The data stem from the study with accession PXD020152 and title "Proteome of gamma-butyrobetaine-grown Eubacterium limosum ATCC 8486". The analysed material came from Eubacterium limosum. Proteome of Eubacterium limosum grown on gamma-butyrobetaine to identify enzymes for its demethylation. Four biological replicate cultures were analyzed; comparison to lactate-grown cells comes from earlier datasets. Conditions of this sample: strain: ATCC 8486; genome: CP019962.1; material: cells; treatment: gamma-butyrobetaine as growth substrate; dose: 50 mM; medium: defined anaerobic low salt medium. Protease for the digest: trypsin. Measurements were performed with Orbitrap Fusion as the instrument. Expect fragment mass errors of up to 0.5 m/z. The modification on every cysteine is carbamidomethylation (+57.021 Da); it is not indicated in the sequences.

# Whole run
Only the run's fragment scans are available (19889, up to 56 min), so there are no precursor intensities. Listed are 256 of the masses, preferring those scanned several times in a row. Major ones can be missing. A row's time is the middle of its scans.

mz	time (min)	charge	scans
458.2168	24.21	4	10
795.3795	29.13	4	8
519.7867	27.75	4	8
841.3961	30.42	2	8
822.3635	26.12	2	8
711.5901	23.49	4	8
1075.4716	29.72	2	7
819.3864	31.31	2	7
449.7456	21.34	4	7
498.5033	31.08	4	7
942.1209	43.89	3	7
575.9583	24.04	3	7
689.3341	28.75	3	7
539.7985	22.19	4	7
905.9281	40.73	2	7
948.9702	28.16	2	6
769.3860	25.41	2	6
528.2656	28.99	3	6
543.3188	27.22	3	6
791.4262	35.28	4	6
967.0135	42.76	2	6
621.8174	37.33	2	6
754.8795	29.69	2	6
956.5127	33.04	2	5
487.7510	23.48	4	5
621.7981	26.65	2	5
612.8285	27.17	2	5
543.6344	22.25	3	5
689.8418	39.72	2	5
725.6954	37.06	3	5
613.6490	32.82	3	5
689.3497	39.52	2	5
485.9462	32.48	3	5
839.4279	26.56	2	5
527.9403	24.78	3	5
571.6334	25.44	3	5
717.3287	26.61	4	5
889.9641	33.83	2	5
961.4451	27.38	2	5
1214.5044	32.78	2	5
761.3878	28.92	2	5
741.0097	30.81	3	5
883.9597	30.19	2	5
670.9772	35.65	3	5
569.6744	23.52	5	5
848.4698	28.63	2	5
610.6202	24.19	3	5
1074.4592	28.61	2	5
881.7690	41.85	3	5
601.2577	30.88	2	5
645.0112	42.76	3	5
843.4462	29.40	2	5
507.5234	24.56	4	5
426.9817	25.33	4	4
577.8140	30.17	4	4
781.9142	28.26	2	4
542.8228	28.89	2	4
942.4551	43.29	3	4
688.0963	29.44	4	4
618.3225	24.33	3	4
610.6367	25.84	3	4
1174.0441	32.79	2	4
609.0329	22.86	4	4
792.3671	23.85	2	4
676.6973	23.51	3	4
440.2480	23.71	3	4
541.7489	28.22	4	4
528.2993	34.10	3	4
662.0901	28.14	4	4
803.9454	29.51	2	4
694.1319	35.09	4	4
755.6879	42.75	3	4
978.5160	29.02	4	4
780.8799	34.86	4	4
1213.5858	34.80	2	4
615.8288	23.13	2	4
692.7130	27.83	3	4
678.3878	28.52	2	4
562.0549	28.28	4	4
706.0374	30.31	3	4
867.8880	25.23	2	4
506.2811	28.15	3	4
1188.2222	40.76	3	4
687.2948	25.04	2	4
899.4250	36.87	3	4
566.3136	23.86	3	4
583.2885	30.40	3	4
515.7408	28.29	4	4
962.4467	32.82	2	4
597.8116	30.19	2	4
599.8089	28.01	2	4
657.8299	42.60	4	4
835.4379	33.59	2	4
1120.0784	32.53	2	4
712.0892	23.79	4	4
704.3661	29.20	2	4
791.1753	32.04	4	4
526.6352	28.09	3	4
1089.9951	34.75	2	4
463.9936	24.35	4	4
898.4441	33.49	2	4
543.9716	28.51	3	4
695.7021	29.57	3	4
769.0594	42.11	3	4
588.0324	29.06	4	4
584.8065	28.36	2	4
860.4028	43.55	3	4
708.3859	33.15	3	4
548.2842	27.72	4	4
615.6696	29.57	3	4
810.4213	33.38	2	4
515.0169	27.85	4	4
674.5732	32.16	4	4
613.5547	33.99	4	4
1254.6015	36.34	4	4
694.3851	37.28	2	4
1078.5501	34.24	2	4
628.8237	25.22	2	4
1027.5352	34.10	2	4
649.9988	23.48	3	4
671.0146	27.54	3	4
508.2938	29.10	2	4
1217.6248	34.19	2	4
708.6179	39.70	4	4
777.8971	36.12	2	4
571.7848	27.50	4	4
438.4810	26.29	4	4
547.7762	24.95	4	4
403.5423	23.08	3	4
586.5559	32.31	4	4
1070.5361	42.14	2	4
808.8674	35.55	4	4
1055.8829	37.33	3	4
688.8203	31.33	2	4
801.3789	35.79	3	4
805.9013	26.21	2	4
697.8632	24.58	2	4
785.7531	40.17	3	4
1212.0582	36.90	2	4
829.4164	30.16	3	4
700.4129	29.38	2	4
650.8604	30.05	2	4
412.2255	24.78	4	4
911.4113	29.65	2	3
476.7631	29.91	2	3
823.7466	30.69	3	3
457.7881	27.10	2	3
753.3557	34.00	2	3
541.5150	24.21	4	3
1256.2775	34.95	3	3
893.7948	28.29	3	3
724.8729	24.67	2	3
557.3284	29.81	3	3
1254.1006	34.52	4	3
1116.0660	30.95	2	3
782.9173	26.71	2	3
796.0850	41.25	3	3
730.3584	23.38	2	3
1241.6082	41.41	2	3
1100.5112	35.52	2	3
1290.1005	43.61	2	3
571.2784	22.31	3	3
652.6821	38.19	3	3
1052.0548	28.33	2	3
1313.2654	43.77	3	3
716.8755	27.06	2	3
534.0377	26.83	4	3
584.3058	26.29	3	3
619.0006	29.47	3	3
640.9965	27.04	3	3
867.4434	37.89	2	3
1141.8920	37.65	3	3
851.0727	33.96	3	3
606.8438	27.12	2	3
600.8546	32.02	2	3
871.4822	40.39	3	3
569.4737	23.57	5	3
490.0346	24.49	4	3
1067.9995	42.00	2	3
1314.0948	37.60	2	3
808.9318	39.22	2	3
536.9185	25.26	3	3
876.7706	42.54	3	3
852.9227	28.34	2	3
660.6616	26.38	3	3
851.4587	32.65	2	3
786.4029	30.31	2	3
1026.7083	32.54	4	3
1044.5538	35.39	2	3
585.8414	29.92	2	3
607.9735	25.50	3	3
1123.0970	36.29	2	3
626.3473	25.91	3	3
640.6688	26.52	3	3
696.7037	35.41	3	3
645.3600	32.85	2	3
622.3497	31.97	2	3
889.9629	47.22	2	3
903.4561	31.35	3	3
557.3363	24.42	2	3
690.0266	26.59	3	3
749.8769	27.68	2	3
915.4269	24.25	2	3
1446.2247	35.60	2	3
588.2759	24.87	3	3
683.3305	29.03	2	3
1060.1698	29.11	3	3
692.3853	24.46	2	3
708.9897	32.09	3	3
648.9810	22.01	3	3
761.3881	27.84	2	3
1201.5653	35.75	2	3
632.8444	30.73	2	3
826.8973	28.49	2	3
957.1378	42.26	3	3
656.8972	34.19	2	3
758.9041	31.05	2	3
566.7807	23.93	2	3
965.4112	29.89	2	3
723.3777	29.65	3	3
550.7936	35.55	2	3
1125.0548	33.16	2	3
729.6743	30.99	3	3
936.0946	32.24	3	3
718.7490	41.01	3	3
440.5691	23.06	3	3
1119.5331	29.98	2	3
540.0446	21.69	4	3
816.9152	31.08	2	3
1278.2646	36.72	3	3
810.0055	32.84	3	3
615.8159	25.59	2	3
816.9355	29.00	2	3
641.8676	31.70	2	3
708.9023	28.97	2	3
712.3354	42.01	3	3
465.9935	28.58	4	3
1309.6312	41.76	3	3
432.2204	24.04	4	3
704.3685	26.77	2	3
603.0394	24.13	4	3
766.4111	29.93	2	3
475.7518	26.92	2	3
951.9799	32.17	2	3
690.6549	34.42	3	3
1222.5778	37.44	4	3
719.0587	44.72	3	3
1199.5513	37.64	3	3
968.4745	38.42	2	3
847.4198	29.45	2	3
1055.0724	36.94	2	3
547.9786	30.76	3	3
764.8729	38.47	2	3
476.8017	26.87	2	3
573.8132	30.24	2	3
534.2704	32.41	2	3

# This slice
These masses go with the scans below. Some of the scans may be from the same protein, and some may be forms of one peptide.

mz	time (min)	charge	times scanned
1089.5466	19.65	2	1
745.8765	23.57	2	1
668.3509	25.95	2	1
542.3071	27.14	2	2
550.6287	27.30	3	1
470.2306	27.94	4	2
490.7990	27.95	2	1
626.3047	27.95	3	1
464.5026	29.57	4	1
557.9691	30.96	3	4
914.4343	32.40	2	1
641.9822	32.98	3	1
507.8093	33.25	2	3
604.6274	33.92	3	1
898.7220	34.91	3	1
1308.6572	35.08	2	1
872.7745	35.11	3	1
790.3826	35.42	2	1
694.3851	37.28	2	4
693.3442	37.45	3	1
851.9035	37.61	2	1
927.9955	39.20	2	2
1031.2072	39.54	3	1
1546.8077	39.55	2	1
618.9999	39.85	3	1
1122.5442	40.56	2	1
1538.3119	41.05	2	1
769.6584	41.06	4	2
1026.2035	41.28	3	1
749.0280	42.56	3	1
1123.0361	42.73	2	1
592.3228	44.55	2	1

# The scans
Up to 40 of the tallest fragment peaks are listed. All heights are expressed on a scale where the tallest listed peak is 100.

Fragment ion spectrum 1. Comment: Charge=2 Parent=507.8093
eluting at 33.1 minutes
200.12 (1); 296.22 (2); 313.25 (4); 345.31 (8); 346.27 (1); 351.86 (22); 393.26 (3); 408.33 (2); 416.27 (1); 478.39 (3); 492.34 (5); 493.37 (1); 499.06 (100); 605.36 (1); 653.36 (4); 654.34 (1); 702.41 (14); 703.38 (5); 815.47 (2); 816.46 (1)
Annotated peaks:
345.31,y3 +GLR
492.34,y4 +F
702.41,y6 +PL
351.86,y6²⁺
815.47,y7 +L
200.12,b2 +QA
313.25,b3 +L
296.22,b3-NH3
393.26,b4-NH3
653.36,b6-NH3
499.06,prec-H2O²⁺
493.37,y4 M+1
654.34,b6-NH3 M+1
703.38,y6 M+1
816.46,y7 M+1
Rank 1: QALPLFGLR 0.99

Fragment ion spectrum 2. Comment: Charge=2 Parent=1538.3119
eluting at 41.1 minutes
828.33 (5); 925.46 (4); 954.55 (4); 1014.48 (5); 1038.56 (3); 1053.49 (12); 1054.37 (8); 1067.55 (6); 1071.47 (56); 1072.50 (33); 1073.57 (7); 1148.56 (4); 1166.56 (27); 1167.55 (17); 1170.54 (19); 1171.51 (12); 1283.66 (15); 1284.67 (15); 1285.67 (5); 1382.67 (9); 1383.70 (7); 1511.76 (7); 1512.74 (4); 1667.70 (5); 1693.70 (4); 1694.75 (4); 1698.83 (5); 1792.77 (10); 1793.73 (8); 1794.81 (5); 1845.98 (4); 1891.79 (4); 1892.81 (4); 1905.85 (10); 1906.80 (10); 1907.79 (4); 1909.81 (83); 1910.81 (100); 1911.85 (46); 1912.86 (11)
Annotated peaks:
1014.48,y9
1071.47,y10 +G
1170.54,y11 +V
1283.66,y12 +I
1382.67,y13 +V
1511.76,y14 +E
1909.81,y17 +PDW
1053.49,b11
1166.56,b12 +L
1693.70,b16
1792.77,b17 +V
1905.85,b18 +I
1891.79,y17-H2O
1038.56,y19-H2O²⁺
1148.56,b12-H2O
954.55,a10
1054.37,b11 M+1
1072.50,y10 M+1
1167.55,b12 M+1
1171.51,y11 M+1
1284.67,y12 M+1
1383.70,y13 M+1
1512.74,y14 M+1
1694.75,b16 M+1
1793.73,b17 M+1
1906.80,b18 M+1
1910.81,y17 M+1
Rank 1: VAVLQGDVAEALPDWEVIVGPTEAMQIPK 0.90

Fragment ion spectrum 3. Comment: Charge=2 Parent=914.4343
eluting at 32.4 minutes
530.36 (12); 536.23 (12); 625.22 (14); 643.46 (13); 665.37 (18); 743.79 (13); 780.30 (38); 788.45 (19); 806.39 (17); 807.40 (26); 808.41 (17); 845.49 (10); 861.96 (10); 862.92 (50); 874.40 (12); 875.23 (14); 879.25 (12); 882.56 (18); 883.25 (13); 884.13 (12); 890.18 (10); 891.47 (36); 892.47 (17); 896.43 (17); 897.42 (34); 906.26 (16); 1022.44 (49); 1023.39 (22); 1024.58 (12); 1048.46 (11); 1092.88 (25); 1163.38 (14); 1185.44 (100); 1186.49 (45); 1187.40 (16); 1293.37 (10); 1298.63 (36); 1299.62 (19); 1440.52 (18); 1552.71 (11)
Annotated peaks:
536.23,y4
665.37,y5 +E
780.30,y6 +D
1022.44,y8 +IE
1185.44,y9 +Y
1298.63,y10 +I
807.40,y13²⁺ +EGE
530.36,b5
806.39,b7 +IY
1048.46,b9 +IE
1163.38,b10 +D
1552.71,b13 +ELM[Oxidation]
625.22,b6-H2O
1023.39,y8 M+1
1186.49,y9 M+1
1299.62,y10 M+1
Rank 1: ITEGEIYIEDELM[Oxidation]EK 0.99

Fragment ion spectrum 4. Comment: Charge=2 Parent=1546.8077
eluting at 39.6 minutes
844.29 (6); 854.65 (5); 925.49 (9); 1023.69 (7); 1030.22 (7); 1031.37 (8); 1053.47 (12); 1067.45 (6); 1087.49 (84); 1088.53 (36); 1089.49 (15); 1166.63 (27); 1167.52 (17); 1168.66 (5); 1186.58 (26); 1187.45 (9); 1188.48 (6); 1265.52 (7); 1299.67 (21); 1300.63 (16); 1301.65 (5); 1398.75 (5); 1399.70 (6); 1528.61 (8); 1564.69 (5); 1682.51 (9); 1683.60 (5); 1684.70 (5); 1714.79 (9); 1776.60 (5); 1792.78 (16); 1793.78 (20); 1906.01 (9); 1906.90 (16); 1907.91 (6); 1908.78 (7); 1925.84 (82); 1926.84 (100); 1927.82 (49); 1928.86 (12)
Annotated peaks:
1087.49,y10
1186.58,y11 +V
1299.67,y12 +I
1398.75,y13 +V
1925.84,y17
1053.47,b11
1166.63,b12 +L
1564.69,b15 +PDW
1792.78,b17 +EV
1906.01,b18 +I
1088.53,y10 M+1
1167.52,b12 M+1
1187.45,y11 M+1
1300.63,y12 M+1
1793.78,b17 M+1
1926.84,y17 M+1
Rank 1: VAVLQGDVAEALPDWEVIVGPTEAM[Oxidation]QIPK as its M+1 isotope 0.90

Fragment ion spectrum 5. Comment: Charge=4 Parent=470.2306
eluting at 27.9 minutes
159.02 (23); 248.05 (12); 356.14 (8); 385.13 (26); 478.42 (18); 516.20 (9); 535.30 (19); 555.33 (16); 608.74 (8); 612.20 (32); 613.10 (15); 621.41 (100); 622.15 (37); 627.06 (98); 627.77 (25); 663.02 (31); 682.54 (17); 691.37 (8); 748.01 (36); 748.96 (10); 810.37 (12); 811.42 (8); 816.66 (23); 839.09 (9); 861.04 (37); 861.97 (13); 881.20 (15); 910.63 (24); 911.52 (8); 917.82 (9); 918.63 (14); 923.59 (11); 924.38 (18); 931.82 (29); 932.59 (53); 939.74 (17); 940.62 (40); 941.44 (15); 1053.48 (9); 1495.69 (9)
Annotated peaks: nothing assigned
Rank 1: unknown

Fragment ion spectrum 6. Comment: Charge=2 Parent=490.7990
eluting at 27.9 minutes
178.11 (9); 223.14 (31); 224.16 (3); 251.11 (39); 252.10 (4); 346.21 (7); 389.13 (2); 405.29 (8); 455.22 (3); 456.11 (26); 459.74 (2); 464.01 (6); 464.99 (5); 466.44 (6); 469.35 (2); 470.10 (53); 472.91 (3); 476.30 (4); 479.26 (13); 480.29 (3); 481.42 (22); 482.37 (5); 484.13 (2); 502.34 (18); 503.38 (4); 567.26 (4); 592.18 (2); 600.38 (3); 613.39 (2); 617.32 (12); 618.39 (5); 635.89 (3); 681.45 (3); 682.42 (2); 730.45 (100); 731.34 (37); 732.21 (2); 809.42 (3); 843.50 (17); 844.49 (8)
Annotated peaks:
389.13,y3 +TLR
502.34,y4 +I
617.32,y5 +D
730.45,y6 +L
843.50,y7 +I
251.11,b2 +HI
479.26,b4 +LD
592.18,b5 +I
600.38,y5-NH3
346.21,b3-H2O
223.14,a2
480.29,b4 M+1
503.38,y4 M+1
618.39,y5 M+1
731.34,y6 M+1
844.49,y7 M+1
Rank 1: HILDITLR 0.99

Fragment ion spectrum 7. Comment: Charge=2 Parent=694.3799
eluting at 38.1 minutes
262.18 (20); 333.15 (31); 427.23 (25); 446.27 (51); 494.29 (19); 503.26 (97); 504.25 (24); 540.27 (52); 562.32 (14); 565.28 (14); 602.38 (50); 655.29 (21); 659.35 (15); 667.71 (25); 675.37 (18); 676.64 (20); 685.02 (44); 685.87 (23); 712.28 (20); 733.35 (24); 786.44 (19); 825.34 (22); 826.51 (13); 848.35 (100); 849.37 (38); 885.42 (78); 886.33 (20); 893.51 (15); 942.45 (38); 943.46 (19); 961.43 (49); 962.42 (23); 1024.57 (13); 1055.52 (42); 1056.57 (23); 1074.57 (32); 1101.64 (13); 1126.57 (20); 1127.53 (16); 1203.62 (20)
Annotated peaks:
262.18,y2 +DK
333.15,y3 +A
446.27,y4 +L
503.26,y5 +G
602.38,y6 +V
733.35,y7 +M
848.35,y8 +D
961.43,y9 +L
1074.57,y10 +L
1203.62,y11 +E
659.35,y12²⁺ +L
427.23,b4
540.27,b5 +L
655.29,b6 +D
786.44,b7 +M
885.42,b8 +V
942.45,b9 +G
1055.52,b10 +L
1126.57,b11 +A
685.02,prec-H2O²⁺
504.25,y5 M+1
849.37,y8 M+1
886.33,b8 M+1
962.42,y9 M+1
1127.53,b11 M+1
Rank 1: ALELLDMVGLADK 0.99

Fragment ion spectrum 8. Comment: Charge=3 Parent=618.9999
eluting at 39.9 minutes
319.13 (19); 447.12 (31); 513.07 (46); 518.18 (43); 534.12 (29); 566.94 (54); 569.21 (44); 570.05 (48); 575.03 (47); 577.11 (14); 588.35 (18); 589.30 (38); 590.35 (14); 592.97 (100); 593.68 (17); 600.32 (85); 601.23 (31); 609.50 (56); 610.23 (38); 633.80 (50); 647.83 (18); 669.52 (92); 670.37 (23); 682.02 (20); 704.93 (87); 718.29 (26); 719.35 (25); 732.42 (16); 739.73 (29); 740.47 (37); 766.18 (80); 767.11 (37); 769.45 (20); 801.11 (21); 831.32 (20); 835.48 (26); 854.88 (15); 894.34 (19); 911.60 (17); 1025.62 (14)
Annotated peaks:
319.13,y3 +N[Deamidated]GK
447.12,y4 +Q
518.18,y5 +A
589.30,y6 +A
718.29,y7 +E
831.32,y8 +I
600.32,y12²⁺
769.45,b8
911.60,b10 +AA
513.07,b11²⁺ +L
569.21,b12²⁺ +I
633.80,b13²⁺ +E
669.52,b14²⁺ +A
704.93,b15²⁺ +A
854.88,b18²⁺ +QN[Deamidated]G
647.83,y13-H2O²⁺
590.35,y6 M+1
Rank 1: VSGDSPIIAALIEAAQN[Deamidated]GK 0.98

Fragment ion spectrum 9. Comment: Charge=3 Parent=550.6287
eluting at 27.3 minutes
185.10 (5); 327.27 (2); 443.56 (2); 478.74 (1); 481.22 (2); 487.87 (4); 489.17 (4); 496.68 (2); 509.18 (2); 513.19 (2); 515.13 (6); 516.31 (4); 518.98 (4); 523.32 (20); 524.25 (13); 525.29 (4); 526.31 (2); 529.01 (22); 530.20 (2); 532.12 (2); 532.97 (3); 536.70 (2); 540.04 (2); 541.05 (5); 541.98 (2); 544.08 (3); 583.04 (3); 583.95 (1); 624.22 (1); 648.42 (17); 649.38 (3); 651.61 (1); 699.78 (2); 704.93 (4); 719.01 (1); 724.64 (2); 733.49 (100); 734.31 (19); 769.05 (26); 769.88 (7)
Annotated peaks:
583.04,y10²⁺
648.42,y11²⁺ +M
704.93,y12²⁺ +L
733.49,y13²⁺ +G
769.05,y14²⁺ +A
185.10,b2 +IA
Rank 1: IAGLMDQVNVGYNKK 0.90

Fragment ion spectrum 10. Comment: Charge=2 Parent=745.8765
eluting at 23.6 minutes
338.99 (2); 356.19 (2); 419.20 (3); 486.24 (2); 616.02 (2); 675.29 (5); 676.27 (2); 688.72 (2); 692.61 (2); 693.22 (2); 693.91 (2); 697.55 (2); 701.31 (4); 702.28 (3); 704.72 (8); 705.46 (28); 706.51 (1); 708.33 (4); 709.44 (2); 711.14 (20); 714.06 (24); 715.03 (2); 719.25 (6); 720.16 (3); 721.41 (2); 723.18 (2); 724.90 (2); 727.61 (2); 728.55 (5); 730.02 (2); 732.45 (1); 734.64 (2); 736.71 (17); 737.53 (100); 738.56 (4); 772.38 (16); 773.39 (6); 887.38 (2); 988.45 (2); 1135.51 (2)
Annotated peaks:
419.20,y3 +PM[Oxidation]R
675.29,y5 +QK
772.38,y6 +P
1135.51,y9 +FTD
356.19,b3 +QNI
719.25,b6 +FTD
486.24,b4-NH3
701.31,b6-H2O
736.71,prec-H2O²⁺
676.27,y5 M+1
720.16,b6 M+1
773.39,y6 M+1
Rank 1: QNIFTDPQKPM[Oxidation]R 0.99

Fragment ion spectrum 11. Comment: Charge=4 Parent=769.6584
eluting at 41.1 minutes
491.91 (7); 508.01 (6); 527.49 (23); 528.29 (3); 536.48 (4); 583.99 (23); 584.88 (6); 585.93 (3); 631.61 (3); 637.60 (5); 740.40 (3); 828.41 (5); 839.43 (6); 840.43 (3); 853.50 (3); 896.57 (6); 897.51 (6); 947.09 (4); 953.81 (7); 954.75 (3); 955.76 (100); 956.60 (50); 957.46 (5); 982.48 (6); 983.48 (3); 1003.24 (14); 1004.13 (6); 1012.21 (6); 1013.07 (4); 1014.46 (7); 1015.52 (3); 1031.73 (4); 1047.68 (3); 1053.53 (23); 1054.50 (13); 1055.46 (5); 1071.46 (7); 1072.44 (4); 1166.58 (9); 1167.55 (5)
Same neutral mass as scan 2, at another charge and at about the same time. The peaks in common include that scan's b11, b12, y9 and y10.
Annotated peaks:
1014.46,y9
1071.46,y10 +G
955.76,y17²⁺
1012.21,y18²⁺ +L
1047.68,y19²⁺ +A
853.50,b9
982.48,b10 +E
1053.53,b11 +A
1166.58,b12 +L
583.99,b12²⁺
527.49,b11²⁺ or y10-H2O²⁺
1003.24,b19²⁺ or y18-H2O²⁺
983.48,b10 M+1
1015.52,y9 M+1
1072.44,y10 M+1
1167.55,b12 M+1
Rank 1: VAVLQGDVAEALPDWEVIVGPTEAMQIPK 0.90

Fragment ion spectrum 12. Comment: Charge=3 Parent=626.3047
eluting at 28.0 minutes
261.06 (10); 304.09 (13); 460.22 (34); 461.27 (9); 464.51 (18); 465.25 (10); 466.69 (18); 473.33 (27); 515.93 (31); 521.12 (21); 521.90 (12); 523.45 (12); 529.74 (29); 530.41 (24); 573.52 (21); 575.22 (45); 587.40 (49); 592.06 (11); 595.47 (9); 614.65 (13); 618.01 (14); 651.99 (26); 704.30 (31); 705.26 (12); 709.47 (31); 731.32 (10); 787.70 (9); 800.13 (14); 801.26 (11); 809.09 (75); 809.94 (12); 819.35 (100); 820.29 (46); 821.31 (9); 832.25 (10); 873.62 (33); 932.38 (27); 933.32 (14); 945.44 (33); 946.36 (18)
Annotated peaks:
304.09,y2 +ER
460.22,y4 +GV
575.22,y5 +D
704.30,y6 +E
819.35,y7 +D
932.38,y8 +L
466.69,y8²⁺
523.45,y9²⁺ +L
809.09,y14²⁺
873.62,y15²⁺ +E
261.06,b2 +ME
731.32,b6
832.25,b7 +T
945.44,b8 +L
473.33,b8²⁺
529.74,b9²⁺ +L
587.40,b10²⁺ +D
651.99,b11²⁺ +E
709.47,b12²⁺ +D
461.27,y4 M+1
705.26,y6 M+1
820.29,y7 M+1
933.32,y8 M+1
946.36,b8 M+1
Rank 1: MEDNKITLLDEDGVER 0.99

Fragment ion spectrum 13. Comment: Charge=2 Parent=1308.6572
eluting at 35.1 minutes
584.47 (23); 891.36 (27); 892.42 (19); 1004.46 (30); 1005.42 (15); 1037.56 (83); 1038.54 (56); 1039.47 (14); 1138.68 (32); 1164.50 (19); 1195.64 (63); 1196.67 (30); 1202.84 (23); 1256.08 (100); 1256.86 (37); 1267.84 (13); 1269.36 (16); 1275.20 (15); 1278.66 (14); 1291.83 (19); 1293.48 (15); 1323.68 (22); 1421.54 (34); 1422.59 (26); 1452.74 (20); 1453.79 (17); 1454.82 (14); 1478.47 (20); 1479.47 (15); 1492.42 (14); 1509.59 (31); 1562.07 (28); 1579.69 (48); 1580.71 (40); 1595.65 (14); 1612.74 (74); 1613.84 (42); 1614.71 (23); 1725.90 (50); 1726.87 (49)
Annotated peaks:
584.47,y5
1037.56,y9
1138.68,y10 +T
1195.64,y11 +G
1323.68,y12 +Q
1452.74,y13 +E
1612.74,y14 +C
1725.90,y15 +I
1202.84,y21²⁺
891.36,b8
1004.46,b9 +I
1164.50,b10 +C
1293.48,b11 +E
1421.54,b12 +Q
1579.69,b14 +GT
1595.65,y14-NH3
892.42,b8 M+1
1005.42,b9 M+1
1038.54,y9 M+1
1196.67,y11 M+1
1422.59,b12 M+1
1453.79,y13 M+1
1580.71,b14 M+1
1613.84,y14 M+1
1726.87,y15 M+1
Rank 1: VIFMDEGVICEQGTPQEVILNPK 0.90

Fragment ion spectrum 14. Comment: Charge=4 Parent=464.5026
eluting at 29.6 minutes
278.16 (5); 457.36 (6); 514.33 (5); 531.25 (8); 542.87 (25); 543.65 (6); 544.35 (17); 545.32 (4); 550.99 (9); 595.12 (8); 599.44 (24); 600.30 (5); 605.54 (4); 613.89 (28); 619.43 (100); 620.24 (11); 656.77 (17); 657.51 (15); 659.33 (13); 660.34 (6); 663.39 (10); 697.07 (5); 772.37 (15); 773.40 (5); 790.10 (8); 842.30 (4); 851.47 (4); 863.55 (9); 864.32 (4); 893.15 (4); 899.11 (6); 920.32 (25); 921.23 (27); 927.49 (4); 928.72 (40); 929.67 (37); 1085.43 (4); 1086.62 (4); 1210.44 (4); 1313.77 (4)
Annotated peaks: nothing assigned
Rank 1: no peptide assigned

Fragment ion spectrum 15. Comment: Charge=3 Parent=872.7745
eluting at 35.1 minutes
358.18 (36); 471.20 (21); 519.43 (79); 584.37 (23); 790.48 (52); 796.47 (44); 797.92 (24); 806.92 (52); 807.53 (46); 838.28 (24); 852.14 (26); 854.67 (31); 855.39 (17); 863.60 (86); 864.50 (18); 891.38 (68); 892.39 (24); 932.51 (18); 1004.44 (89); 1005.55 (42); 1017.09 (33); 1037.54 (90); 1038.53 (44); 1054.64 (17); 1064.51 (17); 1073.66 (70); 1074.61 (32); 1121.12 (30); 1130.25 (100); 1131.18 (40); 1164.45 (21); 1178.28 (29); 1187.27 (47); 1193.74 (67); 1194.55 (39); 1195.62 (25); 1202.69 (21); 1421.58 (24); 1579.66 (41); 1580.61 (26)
The same neutral mass as scan 13, at another charge and at about the same time. Shared peaks include that scan's b8, b9, b10, b12, b14, y5, y9 and y21²⁺.
Annotated peaks:
358.18,y3 +NPK
471.20,y4 +L
584.37,y5 +I
1037.54,y9
519.43,y9²⁺
806.92,y14²⁺
863.60,y15²⁺ +I
1202.69,y21²⁺
891.38,b8
1004.44,b9 +I
1164.45,b10 +C
1421.58,b12 +EQ
1579.66,b14 +GT
790.48,b14²⁺
1017.09,b18²⁺
1073.66,b19²⁺ +I
1130.25,b20²⁺ +L
1187.27,b21²⁺ +N
797.92,y14-H2O²⁺
932.51,y17-H2O²⁺
1054.64,y19-H2O²⁺
1064.51,b19-H2O²⁺
1121.12,b20-H2O²⁺
1178.28,b21-H2O²⁺
892.39,b8 M+1
1005.55,b9 M+1
1038.53,y9 M+1
1580.61,b14 M+1
Rank 1: VIFMDEGVICEQGTPQEVILNPK 0.90

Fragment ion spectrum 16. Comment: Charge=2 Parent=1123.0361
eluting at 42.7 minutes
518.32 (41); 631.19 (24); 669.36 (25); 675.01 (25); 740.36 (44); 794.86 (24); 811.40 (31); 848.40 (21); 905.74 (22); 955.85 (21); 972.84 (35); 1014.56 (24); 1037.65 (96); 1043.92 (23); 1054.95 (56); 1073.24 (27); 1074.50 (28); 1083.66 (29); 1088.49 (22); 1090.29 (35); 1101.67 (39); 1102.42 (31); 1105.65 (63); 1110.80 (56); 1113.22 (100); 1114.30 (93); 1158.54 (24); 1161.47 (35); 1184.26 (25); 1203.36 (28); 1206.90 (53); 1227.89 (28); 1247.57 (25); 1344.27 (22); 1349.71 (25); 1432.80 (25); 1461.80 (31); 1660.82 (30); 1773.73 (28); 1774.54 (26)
Annotated peaks:
518.32,y4
631.19,y5 +I
972.84,y8 +DLL
1101.67,y9 +E
1660.82,y14
1773.73,y15 +I
1073.24,b10
1083.66,y9-H2O
811.40,b8-H2O
1774.54,y15 M+1
Rank 1: N[Deamidated]GDLAIDEDEAEDLLIEIEK 0.70

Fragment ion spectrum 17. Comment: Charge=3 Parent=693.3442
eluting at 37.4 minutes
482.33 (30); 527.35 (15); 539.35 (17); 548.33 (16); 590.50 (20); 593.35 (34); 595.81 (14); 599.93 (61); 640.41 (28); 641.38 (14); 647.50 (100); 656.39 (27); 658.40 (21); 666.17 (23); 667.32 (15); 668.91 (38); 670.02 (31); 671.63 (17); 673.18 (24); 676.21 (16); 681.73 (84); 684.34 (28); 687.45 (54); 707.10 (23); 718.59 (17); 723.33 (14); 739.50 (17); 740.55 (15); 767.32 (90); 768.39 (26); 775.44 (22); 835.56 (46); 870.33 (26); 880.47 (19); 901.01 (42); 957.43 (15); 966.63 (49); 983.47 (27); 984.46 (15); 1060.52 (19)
Annotated peaks:
666.17,y5
767.32,y6 +T
880.47,y7 +I
548.33,y9²⁺ +NT
870.33,b8
983.47,b9 +I
599.93,b11²⁺ +NT
656.39,b12²⁺ +I
707.10,b13²⁺ +T
835.56,b15²⁺ +QE
901.01,b16²⁺ +M
966.63,b17²⁺ +M
723.33,b7-H2O
647.50,b12-H2O²⁺
957.43,b17-H2O²⁺
687.45,prec-H2O³⁺
768.39,y6 M+1
984.46,b9 M+1
Rank 1: TPTEQLAEINTITQEMMK 0.90

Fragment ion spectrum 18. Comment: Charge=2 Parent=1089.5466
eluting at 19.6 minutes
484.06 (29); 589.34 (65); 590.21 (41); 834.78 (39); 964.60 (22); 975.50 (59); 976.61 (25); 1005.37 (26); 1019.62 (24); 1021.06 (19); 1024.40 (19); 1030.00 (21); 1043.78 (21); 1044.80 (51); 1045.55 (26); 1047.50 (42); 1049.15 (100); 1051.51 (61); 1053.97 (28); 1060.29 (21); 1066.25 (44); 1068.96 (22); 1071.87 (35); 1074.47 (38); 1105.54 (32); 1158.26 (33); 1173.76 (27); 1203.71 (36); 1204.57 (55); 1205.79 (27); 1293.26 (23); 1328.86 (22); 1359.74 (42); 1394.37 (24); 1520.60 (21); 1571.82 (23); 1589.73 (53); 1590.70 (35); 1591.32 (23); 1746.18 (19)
Annotated peaks:
589.34,y7
975.50,y10 +CII
1074.47,y11 +V
1173.76,y12 +V
1359.74,y14 +GE
1746.18,y18
1005.37,b10
1203.71,b12 +VV
1589.73,b15 +CII
1571.82,b15-H2O
976.61,y10 M+1
1590.70,b15 M+1
Rank 1: GIDFEVASGEVVCIIGPSGSGK 0.90

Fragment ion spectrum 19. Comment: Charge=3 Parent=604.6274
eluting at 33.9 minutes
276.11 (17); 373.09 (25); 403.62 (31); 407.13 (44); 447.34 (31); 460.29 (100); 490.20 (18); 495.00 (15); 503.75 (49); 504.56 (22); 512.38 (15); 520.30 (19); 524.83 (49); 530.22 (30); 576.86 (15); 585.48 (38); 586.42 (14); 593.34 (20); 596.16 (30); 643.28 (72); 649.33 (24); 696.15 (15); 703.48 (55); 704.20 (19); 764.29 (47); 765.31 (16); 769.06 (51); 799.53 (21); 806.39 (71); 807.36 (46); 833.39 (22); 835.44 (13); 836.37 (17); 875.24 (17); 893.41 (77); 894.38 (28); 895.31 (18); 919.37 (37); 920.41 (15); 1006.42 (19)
Relative to scan 3, this peptide measures about 15.99 Da lighter. Recurring here: that scan's b5 and b7. Shifted by that mass, divided by the ion's charge: scan 3's y4 to 520.30, y5 to 649.33, y6 to 764.29, y8 to 1006.42, y13²⁺ to 799.53.
Annotated peaks:
276.11,y2 +EK
407.13,y3 +M
520.30,y4 +L
649.33,y5 +E
764.29,y6 +D
893.41,y7 +E
447.34,y7²⁺
1006.42,y8 +I
503.75,y8²⁺
585.48,y9²⁺ +Y
799.53,y13²⁺
530.22,b5
643.28,b6 +I
806.39,b7 +Y
403.62,b7²⁺
919.37,b8 +I
460.29,b8²⁺
524.83,b9²⁺ +E
703.48,b12²⁺ +DEL
769.06,b13²⁺ +M
833.39,b14²⁺ +E
765.31,y6 M+1
807.36,b7 M+1
894.38,y7 M+1
920.41,b8 M+1
Rank 1: ITEGEIYIEDELMEK 0.99

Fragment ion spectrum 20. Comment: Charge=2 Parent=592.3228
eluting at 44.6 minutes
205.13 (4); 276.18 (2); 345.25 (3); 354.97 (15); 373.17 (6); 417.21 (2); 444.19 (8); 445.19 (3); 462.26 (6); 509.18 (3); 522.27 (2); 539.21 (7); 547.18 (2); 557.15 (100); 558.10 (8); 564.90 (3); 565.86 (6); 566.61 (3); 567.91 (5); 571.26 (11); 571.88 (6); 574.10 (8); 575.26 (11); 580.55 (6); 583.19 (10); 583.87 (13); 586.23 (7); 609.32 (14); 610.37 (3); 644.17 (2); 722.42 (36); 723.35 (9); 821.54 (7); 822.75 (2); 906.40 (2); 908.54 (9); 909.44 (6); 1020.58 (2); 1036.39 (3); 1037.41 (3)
Annotated peaks:
522.27,y4
609.32,y5 +S
722.42,y6 +I
821.54,y7 +V
908.54,y8 +S
205.13,b2 +FG
276.18,b3 +A
462.26,b5 +SV
575.26,b6 +I
1037.41,b10
345.25,b4-H2O
444.19,b5-H2O
906.40,b9-H2O
583.19,prec-H2O²⁺
445.19,b5-H2O M+1
610.37,y5 M+1
723.35,y6 M+1
909.44,y8 M+1
Rank 1: FGASVISDFIK 0.99

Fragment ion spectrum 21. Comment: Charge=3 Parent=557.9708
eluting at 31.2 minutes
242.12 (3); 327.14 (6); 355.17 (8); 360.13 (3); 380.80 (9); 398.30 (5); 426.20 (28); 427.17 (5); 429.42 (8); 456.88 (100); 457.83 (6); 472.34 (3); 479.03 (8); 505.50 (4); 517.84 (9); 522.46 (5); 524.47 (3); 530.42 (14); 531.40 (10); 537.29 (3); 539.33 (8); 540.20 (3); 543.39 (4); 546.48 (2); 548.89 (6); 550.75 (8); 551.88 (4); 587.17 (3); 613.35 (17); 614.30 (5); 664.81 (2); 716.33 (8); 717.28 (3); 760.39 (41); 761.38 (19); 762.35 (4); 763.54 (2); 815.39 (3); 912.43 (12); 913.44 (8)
Annotated peaks:
472.34,y4
716.33,y6 +ED
815.39,y7 +V
912.43,y8 +P
456.88,y8²⁺
530.42,y9²⁺ +F
613.35,b5
760.39,b6 +F
380.80,b6²⁺
429.42,b7²⁺ +P
479.03,b8²⁺ +V
543.39,b9²⁺ +E
614.30,b5 M+1
717.28,y6 M+1
761.38,b6 M+1
913.44,y8 M+1
Rank 1: RIETLFPVEDPDLK 0.99

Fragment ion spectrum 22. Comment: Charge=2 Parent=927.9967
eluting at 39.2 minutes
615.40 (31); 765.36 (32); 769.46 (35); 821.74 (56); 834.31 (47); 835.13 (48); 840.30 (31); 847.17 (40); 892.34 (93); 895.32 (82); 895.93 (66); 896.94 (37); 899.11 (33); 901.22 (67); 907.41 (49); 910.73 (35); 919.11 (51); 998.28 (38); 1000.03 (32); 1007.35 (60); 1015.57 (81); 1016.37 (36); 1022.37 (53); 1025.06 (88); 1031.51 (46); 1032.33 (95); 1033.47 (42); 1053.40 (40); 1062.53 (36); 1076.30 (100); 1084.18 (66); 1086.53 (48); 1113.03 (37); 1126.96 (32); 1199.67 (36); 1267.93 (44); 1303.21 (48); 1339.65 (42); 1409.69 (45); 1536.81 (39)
Annotated peaks:
1015.57,y10
1086.53,y11 +A
1199.67,y12 +I
1409.69,y14 +PI
835.13,y17²⁺ +GDS
769.46,b8
840.30,b9 +A
1536.81,b16
919.11,prec-H2O²⁺
Rank 1: VSGDSPIIAALIEAAQN[Deamidated]GK 0.65

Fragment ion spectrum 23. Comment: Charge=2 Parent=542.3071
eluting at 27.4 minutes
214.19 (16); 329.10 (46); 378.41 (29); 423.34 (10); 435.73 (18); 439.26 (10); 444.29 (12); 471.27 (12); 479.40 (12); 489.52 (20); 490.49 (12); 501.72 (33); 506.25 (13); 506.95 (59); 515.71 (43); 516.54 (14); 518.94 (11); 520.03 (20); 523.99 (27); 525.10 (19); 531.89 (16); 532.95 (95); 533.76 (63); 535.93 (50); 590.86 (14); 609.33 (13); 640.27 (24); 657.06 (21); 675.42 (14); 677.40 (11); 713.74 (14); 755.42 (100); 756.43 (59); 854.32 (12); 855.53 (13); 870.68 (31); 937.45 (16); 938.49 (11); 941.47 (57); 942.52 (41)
Annotated peaks:
444.29,y4
755.42,y7 +PDV
378.41,y7²⁺
435.73,y8²⁺ +D
941.47,y9 +A
471.27,y9²⁺
506.95,y10²⁺ +A
214.19,b3 +AAA
329.10,b4 +D
640.27,b7 +PDV
937.45,b10 +LAI
532.95,prec-H2O²⁺
756.43,y7 M+1
938.49,b10 M+1
942.52,y9 M+1
Rank 1: AAADPDVLAIK 0.99

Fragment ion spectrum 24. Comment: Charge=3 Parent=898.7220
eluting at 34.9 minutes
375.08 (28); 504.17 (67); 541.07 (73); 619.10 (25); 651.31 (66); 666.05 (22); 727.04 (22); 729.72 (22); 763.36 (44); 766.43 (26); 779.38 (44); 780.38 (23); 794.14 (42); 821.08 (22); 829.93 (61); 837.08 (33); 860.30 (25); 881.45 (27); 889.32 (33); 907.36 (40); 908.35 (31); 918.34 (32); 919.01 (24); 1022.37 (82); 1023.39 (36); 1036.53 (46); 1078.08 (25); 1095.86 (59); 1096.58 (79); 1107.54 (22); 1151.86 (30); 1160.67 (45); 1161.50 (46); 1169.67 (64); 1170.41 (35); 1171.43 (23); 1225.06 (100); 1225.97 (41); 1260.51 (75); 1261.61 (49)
Annotated peaks:
375.08,y3 +EAR
504.17,y4 +E
651.31,y5 +F
779.38,y6 +Q
907.36,y7 +Q
1036.53,y8 +E
1107.54,y9 +A
619.10,y10²⁺ +E
763.36,y12²⁺ +CE
837.08,y13²⁺ +F
918.34,y14²⁺ +Y
1170.41,y18²⁺
1169.67,b9
729.72,b11²⁺ +CE
794.14,b12²⁺ +E
829.93,b13²⁺ +A
1095.86,b17²⁺
1160.67,b18²⁺ +E
1225.06,b19²⁺ +E
1260.51,b20²⁺ +A
821.08,b13-H2O²⁺
1022.37,b8 or b16²⁺
780.38,y6 M+1
Rank 1: ELLSCQQYFCEEAEQQFEEAR 0.99

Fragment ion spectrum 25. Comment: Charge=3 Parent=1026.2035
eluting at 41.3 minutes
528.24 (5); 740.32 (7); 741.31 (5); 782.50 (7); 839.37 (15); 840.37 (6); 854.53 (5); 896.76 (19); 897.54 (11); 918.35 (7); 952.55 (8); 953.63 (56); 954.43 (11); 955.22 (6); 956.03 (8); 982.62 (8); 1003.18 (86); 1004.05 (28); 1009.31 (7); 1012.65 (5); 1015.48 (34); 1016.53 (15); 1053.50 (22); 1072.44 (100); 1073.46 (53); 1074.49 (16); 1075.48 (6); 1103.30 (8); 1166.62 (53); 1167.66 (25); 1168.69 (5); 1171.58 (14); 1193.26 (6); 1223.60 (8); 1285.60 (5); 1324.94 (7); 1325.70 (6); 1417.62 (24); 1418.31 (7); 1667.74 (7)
Relative to scan 11, this peptide measures about 0.98 Da heavier. The peaks in common include scan 11's b10, b11, b12, y17²⁺ and y18²⁺.
Annotated peaks:
918.35,y8
1015.48,y9 +P
1072.44,y10 +G
1171.58,y11 +V
956.03,y17²⁺
1012.65,y18²⁺ +L
782.50,b8
982.62,b10 +AE
1053.50,b11 +A
1166.62,b12 +L
896.76,b17²⁺
953.63,b18²⁺ +I
1003.18,b19²⁺ +V
1417.62,b27²⁺
1016.53,y9 M+1
1073.46,y10 M+1
1167.66,b12 M+1
Rank 1: VAVLQGDVAEALPDWEVIVGPTEAMQ[Deamidated]IPK 0.80

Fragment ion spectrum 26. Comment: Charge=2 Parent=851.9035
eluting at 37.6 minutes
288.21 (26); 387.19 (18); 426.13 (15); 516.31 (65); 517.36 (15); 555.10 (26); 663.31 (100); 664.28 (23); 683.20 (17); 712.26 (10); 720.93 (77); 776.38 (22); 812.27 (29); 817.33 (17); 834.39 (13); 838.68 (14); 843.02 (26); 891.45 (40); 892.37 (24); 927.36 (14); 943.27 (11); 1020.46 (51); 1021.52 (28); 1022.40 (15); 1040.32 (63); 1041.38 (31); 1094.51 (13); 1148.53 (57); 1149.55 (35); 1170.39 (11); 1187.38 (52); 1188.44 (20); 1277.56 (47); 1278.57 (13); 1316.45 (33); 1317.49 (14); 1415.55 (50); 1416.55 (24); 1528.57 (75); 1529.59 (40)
Annotated peaks:
288.21,y2 +IR
387.19,y3 +V
516.31,y4 +E
663.31,y5 +F
776.38,y6 +I
891.45,y7 +D
1020.46,y8 +E
1148.53,y9 +Q
1277.56,y10 +E
720.93,y11²⁺ +Y
426.13,b3 +DFY
555.10,b4 +E
683.20,b5 +Q
812.27,b6 +E
927.36,b7 +D
1040.32,b8 +I
1187.38,b9 +F
1316.45,b10 +E
1415.55,b11 +V
1528.57,b12 +I
1170.39,b9-NH3
843.02,prec-H2O²⁺
517.36,y4 M+1
664.28,y5 M+1
892.37,y7 M+1
1021.52,y8 M+1
1041.38,b8 M+1
1149.55,y9 M+1
1188.44,b9 M+1
1278.57,y10 M+1
1317.49,b10 M+1
1416.55,b11 M+1
1529.59,b12 M+1
Rank 1: DFYEQEDIFEVIR 0.99

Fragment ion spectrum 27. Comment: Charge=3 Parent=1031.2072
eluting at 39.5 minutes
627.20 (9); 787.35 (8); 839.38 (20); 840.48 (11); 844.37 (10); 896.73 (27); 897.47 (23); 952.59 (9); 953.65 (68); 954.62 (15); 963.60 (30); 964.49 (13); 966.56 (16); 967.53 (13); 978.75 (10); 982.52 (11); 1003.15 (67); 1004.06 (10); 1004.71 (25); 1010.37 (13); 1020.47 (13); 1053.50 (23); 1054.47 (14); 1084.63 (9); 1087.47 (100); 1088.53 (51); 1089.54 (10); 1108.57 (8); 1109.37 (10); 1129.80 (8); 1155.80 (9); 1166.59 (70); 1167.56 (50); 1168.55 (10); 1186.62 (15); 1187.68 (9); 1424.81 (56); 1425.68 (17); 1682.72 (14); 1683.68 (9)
Relative to scan 2, this peptide measures about 15.99 Da heavier. Shared peaks include that scan's b11 and b12. Moved by the same mass: that scan's y10 to 1087.47, y11 to 1186.62.
Annotated peaks:
1087.47,y10
1186.62,y11 +V
963.60,y17²⁺
1020.47,y18²⁺ +L
1155.80,y21²⁺ +AEA
982.52,b10
1053.50,b11 +A
1166.59,b12 +L
896.73,b17²⁺
953.65,b18²⁺ +I
1003.15,b19²⁺ +V
1424.81,b27²⁺
1054.47,b11 M+1
1088.53,y10 M+1
1167.56,b12 M+1
1187.68,y11 M+1
Rank 1: VAVLQGDVAEALPDWEVIVGPTEAM[Oxidation]QIPK 0.60

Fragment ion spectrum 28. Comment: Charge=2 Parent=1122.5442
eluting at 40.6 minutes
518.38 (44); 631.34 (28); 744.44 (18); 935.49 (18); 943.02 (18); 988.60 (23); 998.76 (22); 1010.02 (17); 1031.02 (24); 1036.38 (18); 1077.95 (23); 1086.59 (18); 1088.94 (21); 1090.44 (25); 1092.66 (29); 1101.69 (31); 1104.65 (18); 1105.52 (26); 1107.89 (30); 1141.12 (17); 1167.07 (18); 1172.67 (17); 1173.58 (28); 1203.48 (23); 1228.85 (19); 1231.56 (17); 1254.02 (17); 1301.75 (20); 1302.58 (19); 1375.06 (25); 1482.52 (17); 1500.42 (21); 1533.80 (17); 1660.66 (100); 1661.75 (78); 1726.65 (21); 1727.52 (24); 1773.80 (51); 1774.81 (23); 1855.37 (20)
Annotated peaks:
518.38,y4
631.34,y5 +I
744.44,y6 +L
1101.69,y9 +EDL
1172.67,y10 +A
1301.75,y11 +E
1660.66,y14 +DED
1773.80,y15 +I
1500.42,b14
1726.65,b16 +LI
1482.52,b14-H2O
1302.58,y11 M+1
1661.75,y14 M+1
1727.52,b16 M+1
1774.81,y15 M+1
Rank 1: NGDLAIDEDEAEDLLIEIEK 0.90

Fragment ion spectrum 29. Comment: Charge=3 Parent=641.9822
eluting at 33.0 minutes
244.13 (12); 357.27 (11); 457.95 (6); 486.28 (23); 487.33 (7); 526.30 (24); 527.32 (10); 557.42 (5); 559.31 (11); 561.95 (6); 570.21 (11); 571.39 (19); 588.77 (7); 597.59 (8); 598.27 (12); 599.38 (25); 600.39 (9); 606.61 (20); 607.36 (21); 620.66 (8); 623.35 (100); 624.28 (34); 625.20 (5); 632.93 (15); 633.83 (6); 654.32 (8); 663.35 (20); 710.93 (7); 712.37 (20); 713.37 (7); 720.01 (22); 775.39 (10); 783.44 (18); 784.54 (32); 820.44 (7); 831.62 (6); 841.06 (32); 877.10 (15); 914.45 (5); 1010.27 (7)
Annotated peaks:
244.13,y2 +PK
357.27,y3 +I
486.28,y4 +E
599.38,y5 +L
712.37,y6 +I
783.44,y7 +A
914.45,y8 +M
457.95,y8²⁺
570.21,y14³⁺
1010.27,b8
571.39,b9²⁺ +M
606.61,b10²⁺ +A
663.35,b11²⁺ +I
720.01,b12²⁺ +L
784.54,b13²⁺ +E
841.06,b14²⁺ +I
654.32,b11-H2O²⁺
710.93,b12-H2O²⁺
775.39,b13-H2O²⁺
487.33,y4 M+1
600.39,y5 M+1
713.37,y6 M+1
Rank 1: ESKEDEEYMAILEIPK 0.99

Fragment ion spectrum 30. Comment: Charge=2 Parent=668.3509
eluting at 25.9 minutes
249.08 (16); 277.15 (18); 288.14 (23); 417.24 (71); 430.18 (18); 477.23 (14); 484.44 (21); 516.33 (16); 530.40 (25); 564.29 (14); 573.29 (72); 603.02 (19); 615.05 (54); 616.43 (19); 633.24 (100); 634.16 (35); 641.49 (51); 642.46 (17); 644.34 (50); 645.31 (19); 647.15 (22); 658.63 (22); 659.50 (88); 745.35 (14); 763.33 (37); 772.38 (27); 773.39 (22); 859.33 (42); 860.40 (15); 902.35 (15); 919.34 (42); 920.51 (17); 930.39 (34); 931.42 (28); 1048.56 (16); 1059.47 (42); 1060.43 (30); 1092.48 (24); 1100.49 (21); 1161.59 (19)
Annotated peaks:
288.14,y2 +IR
417.24,y3 +E
516.33,y4 +V
573.29,y5 +G
644.34,y6 +A
772.38,y7 +Q
859.33,y8 +S
430.18,y8²⁺
930.39,y9 +A
1059.47,y10 +E
530.40,y10²⁺
277.15,b2 +LY
477.23,b4 +EA
564.29,b5 +S
763.33,b7 +QA
919.34,b9 +GV
1048.56,b10 +E
1161.59,b11 +I
745.35,b7-H2O
902.35,b9-NH3
249.08,a2
659.50,prec-H2O²⁺
645.31,y6 M+1
860.40,y8 M+1
920.51,b9 M+1
1060.43,y10 M+1
Rank 1: LYEASQAGVEIR 0.99

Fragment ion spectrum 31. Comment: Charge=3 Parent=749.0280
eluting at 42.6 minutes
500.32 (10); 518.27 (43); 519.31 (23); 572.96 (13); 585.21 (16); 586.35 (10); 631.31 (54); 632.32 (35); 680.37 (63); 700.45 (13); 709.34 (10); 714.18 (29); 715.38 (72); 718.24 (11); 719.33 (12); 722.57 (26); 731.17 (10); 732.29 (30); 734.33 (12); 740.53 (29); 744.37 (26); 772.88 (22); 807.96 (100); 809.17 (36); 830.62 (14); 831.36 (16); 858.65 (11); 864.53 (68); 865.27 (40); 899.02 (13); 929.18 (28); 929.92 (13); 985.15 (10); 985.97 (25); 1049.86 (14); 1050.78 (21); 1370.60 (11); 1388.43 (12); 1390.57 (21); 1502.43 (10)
Compared with scan 28, this peptide measures about 0.99 Da heavier. Recurring here: scan 28's y4, y5 and y6.
Annotated peaks:
518.27,y4
631.31,y5 +I
744.37,y6 +L
709.34,y12²⁺
831.36,y14²⁺ +DE
585.21,b6
572.96,b11²⁺
1388.43,b13 +ED
807.96,b15²⁺ +LL
864.53,b16²⁺ +I
929.18,b17²⁺ +E
1049.86,b19²⁺ +IE
500.32,y4-H2O
Rank 1: N[Deamidated]GDLAIDEDEAEDLLIEIEK 0.85

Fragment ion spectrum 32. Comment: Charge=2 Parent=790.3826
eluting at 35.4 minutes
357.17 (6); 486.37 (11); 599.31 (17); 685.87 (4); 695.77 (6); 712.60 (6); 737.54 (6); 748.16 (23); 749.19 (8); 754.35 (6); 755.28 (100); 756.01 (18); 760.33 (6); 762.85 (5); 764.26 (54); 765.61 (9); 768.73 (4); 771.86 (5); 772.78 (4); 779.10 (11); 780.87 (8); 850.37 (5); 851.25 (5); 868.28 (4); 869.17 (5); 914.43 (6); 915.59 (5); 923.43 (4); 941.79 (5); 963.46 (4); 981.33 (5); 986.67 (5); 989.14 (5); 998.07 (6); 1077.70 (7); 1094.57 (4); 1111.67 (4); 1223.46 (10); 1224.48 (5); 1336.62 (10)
Relative to scan 29, this peptide measures about 344.17 Da lighter. Shared peaks include that scan's y3, y4, y5, y6 and y8.
Annotated peaks:
357.17,y3 +IPK
486.37,y4 +E
599.31,y5 +L
712.60,y6 +I
914.43,y8 +MA
1077.70,y9 +Y
868.28,b7
981.33,b8 +I
1094.57,b9 +L
1223.46,b10 +E
1336.62,b11 +I
765.61,y7-H2O
779.10,b6-H2O
850.37,b7-H2O
963.46,b8-H2O
1224.48,b10 M+1
Rank 1: EDEEYMAILEIPK 0.99

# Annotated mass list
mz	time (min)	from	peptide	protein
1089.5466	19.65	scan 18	GIDFEVASGEVVCIIGPSGSGK	Amino acid ABC transporter ATP-binding protein (A0ABT5UJH8)
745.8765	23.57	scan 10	QNIFTDPQKPM[Oxidation]R	acsC
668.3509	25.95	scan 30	LYEASQAGVEIR	ppk
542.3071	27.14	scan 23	AAADPDVLAIK	ppk
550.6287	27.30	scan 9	IAGLMDQVNVGYNKK	ppk
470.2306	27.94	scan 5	not assigned	-
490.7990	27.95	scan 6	HILDITLR	ppk
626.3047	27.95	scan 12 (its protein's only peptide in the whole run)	MEDNKITLLDEDGVER	UPF0473 protein B2M23_07745 (A0AAC9QTL1) (rests on one peptide)
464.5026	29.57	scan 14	not assigned	-
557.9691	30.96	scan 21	RIETLFPVEDPDLK	ppk
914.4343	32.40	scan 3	ITEGEIYIEDELM[Oxidation]EK	Amino acid ABC transporter ATP-binding protein (A0ABT5UJH8)
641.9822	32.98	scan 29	ESKEDEEYMAILEIPK	ppk
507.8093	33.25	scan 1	QALPLFGLR	acsC
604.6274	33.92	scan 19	ITEGEIYIEDELMEK	Amino acid ABC transporter ATP-binding protein (A0ABT5UJH8)
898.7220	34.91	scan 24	ELLSCQQYFCEEAEQQFEEAR	ppk
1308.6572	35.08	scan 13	VIFMDEGVICEQGTPQEVILNPK	Amino acid ABC transporter ATP-binding protein (A0ABT5UJH8)
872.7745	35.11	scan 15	VIFMDEGVICEQGTPQEVILNPK	Amino acid ABC transporter ATP-binding protein (A0ABT5UJH8)
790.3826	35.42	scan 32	EDEEYMAILEIPK	ppk
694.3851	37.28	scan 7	ALELLDMVGLADK	Amino acid ABC transporter ATP-binding protein (A0ABT5UJH8)
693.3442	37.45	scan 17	TPTEQLAEINTITQEMMK	ppk
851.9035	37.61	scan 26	DFYEQEDIFEVIR	ppk
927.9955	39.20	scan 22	VSGDSPIIAALIEAAQN[Deamidated]GK (uncertain)	ppk, if the peptide is right
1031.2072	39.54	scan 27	VAVLQGDVAEALPDWEVIVGPTEAM[Oxidation]QIPK (uncertain)	acsC, if the peptide is right
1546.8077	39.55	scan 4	VAVLQGDVAEALPDWEVIVGPTEAM[Oxidation]QIPK as its M+1 isotope	acsC
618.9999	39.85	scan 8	VSGDSPIIAALIEAAQN[Deamidated]GK	ppk
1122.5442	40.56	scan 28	NGDLAIDEDEAEDLLIEIEK	ppk
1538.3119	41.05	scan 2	VAVLQGDVAEALPDWEVIVGPTEAMQIPK	acsC
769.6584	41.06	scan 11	VAVLQGDVAEALPDWEVIVGPTEAMQIPK	acsC
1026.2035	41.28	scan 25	VAVLQGDVAEALPDWEVIVGPTEAMQ[Deamidated]IPK (uncertain)	acsC, if the peptide is right
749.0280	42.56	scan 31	N[Deamidated]GDLAIDEDEAEDLLIEIEK	ppk
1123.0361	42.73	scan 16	N[Deamidated]GDLAIDEDEAEDLLIEIEK (uncertain)	ppk, if the peptide is right
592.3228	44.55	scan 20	FGASVISDFIK	acsC

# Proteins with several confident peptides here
- Scans 1, 2, 4, 10, 11 and 20: 4 peptides of Acetyl-CoA decarbonylase/synthase complex subunit gamma (acsC, A0AAC9W2C6). These scans cover residues 300-320, 382-392 and 411-439 of its 448 residues. Scans 25 and 27 may belong here too.
- Scans 3, 7, 13, 15, 18 and 19: 4 peptides of Amino acid ABC transporter ATP-binding protein (PTZ04_02140, A0ABT5UJH8). These scans cover residues 21-42, 55-69, 129-141 and 218-240 of its 252 residues.
- Scans 6, 8, 9, 17, 21, 23, 24, 26, 28, 29, 30, 31 and 32: 12 peptides of Polyphosphate kinase (ppk, A0AAC9QRU7). These scans cover residues 53-67, 73-90, 175-190, 240-259, 333-345, 368-378, 384-402, 557-568, 629-642, 647-654 and 677-697 of its 708 residues. Scans 16 and 22 may belong here too.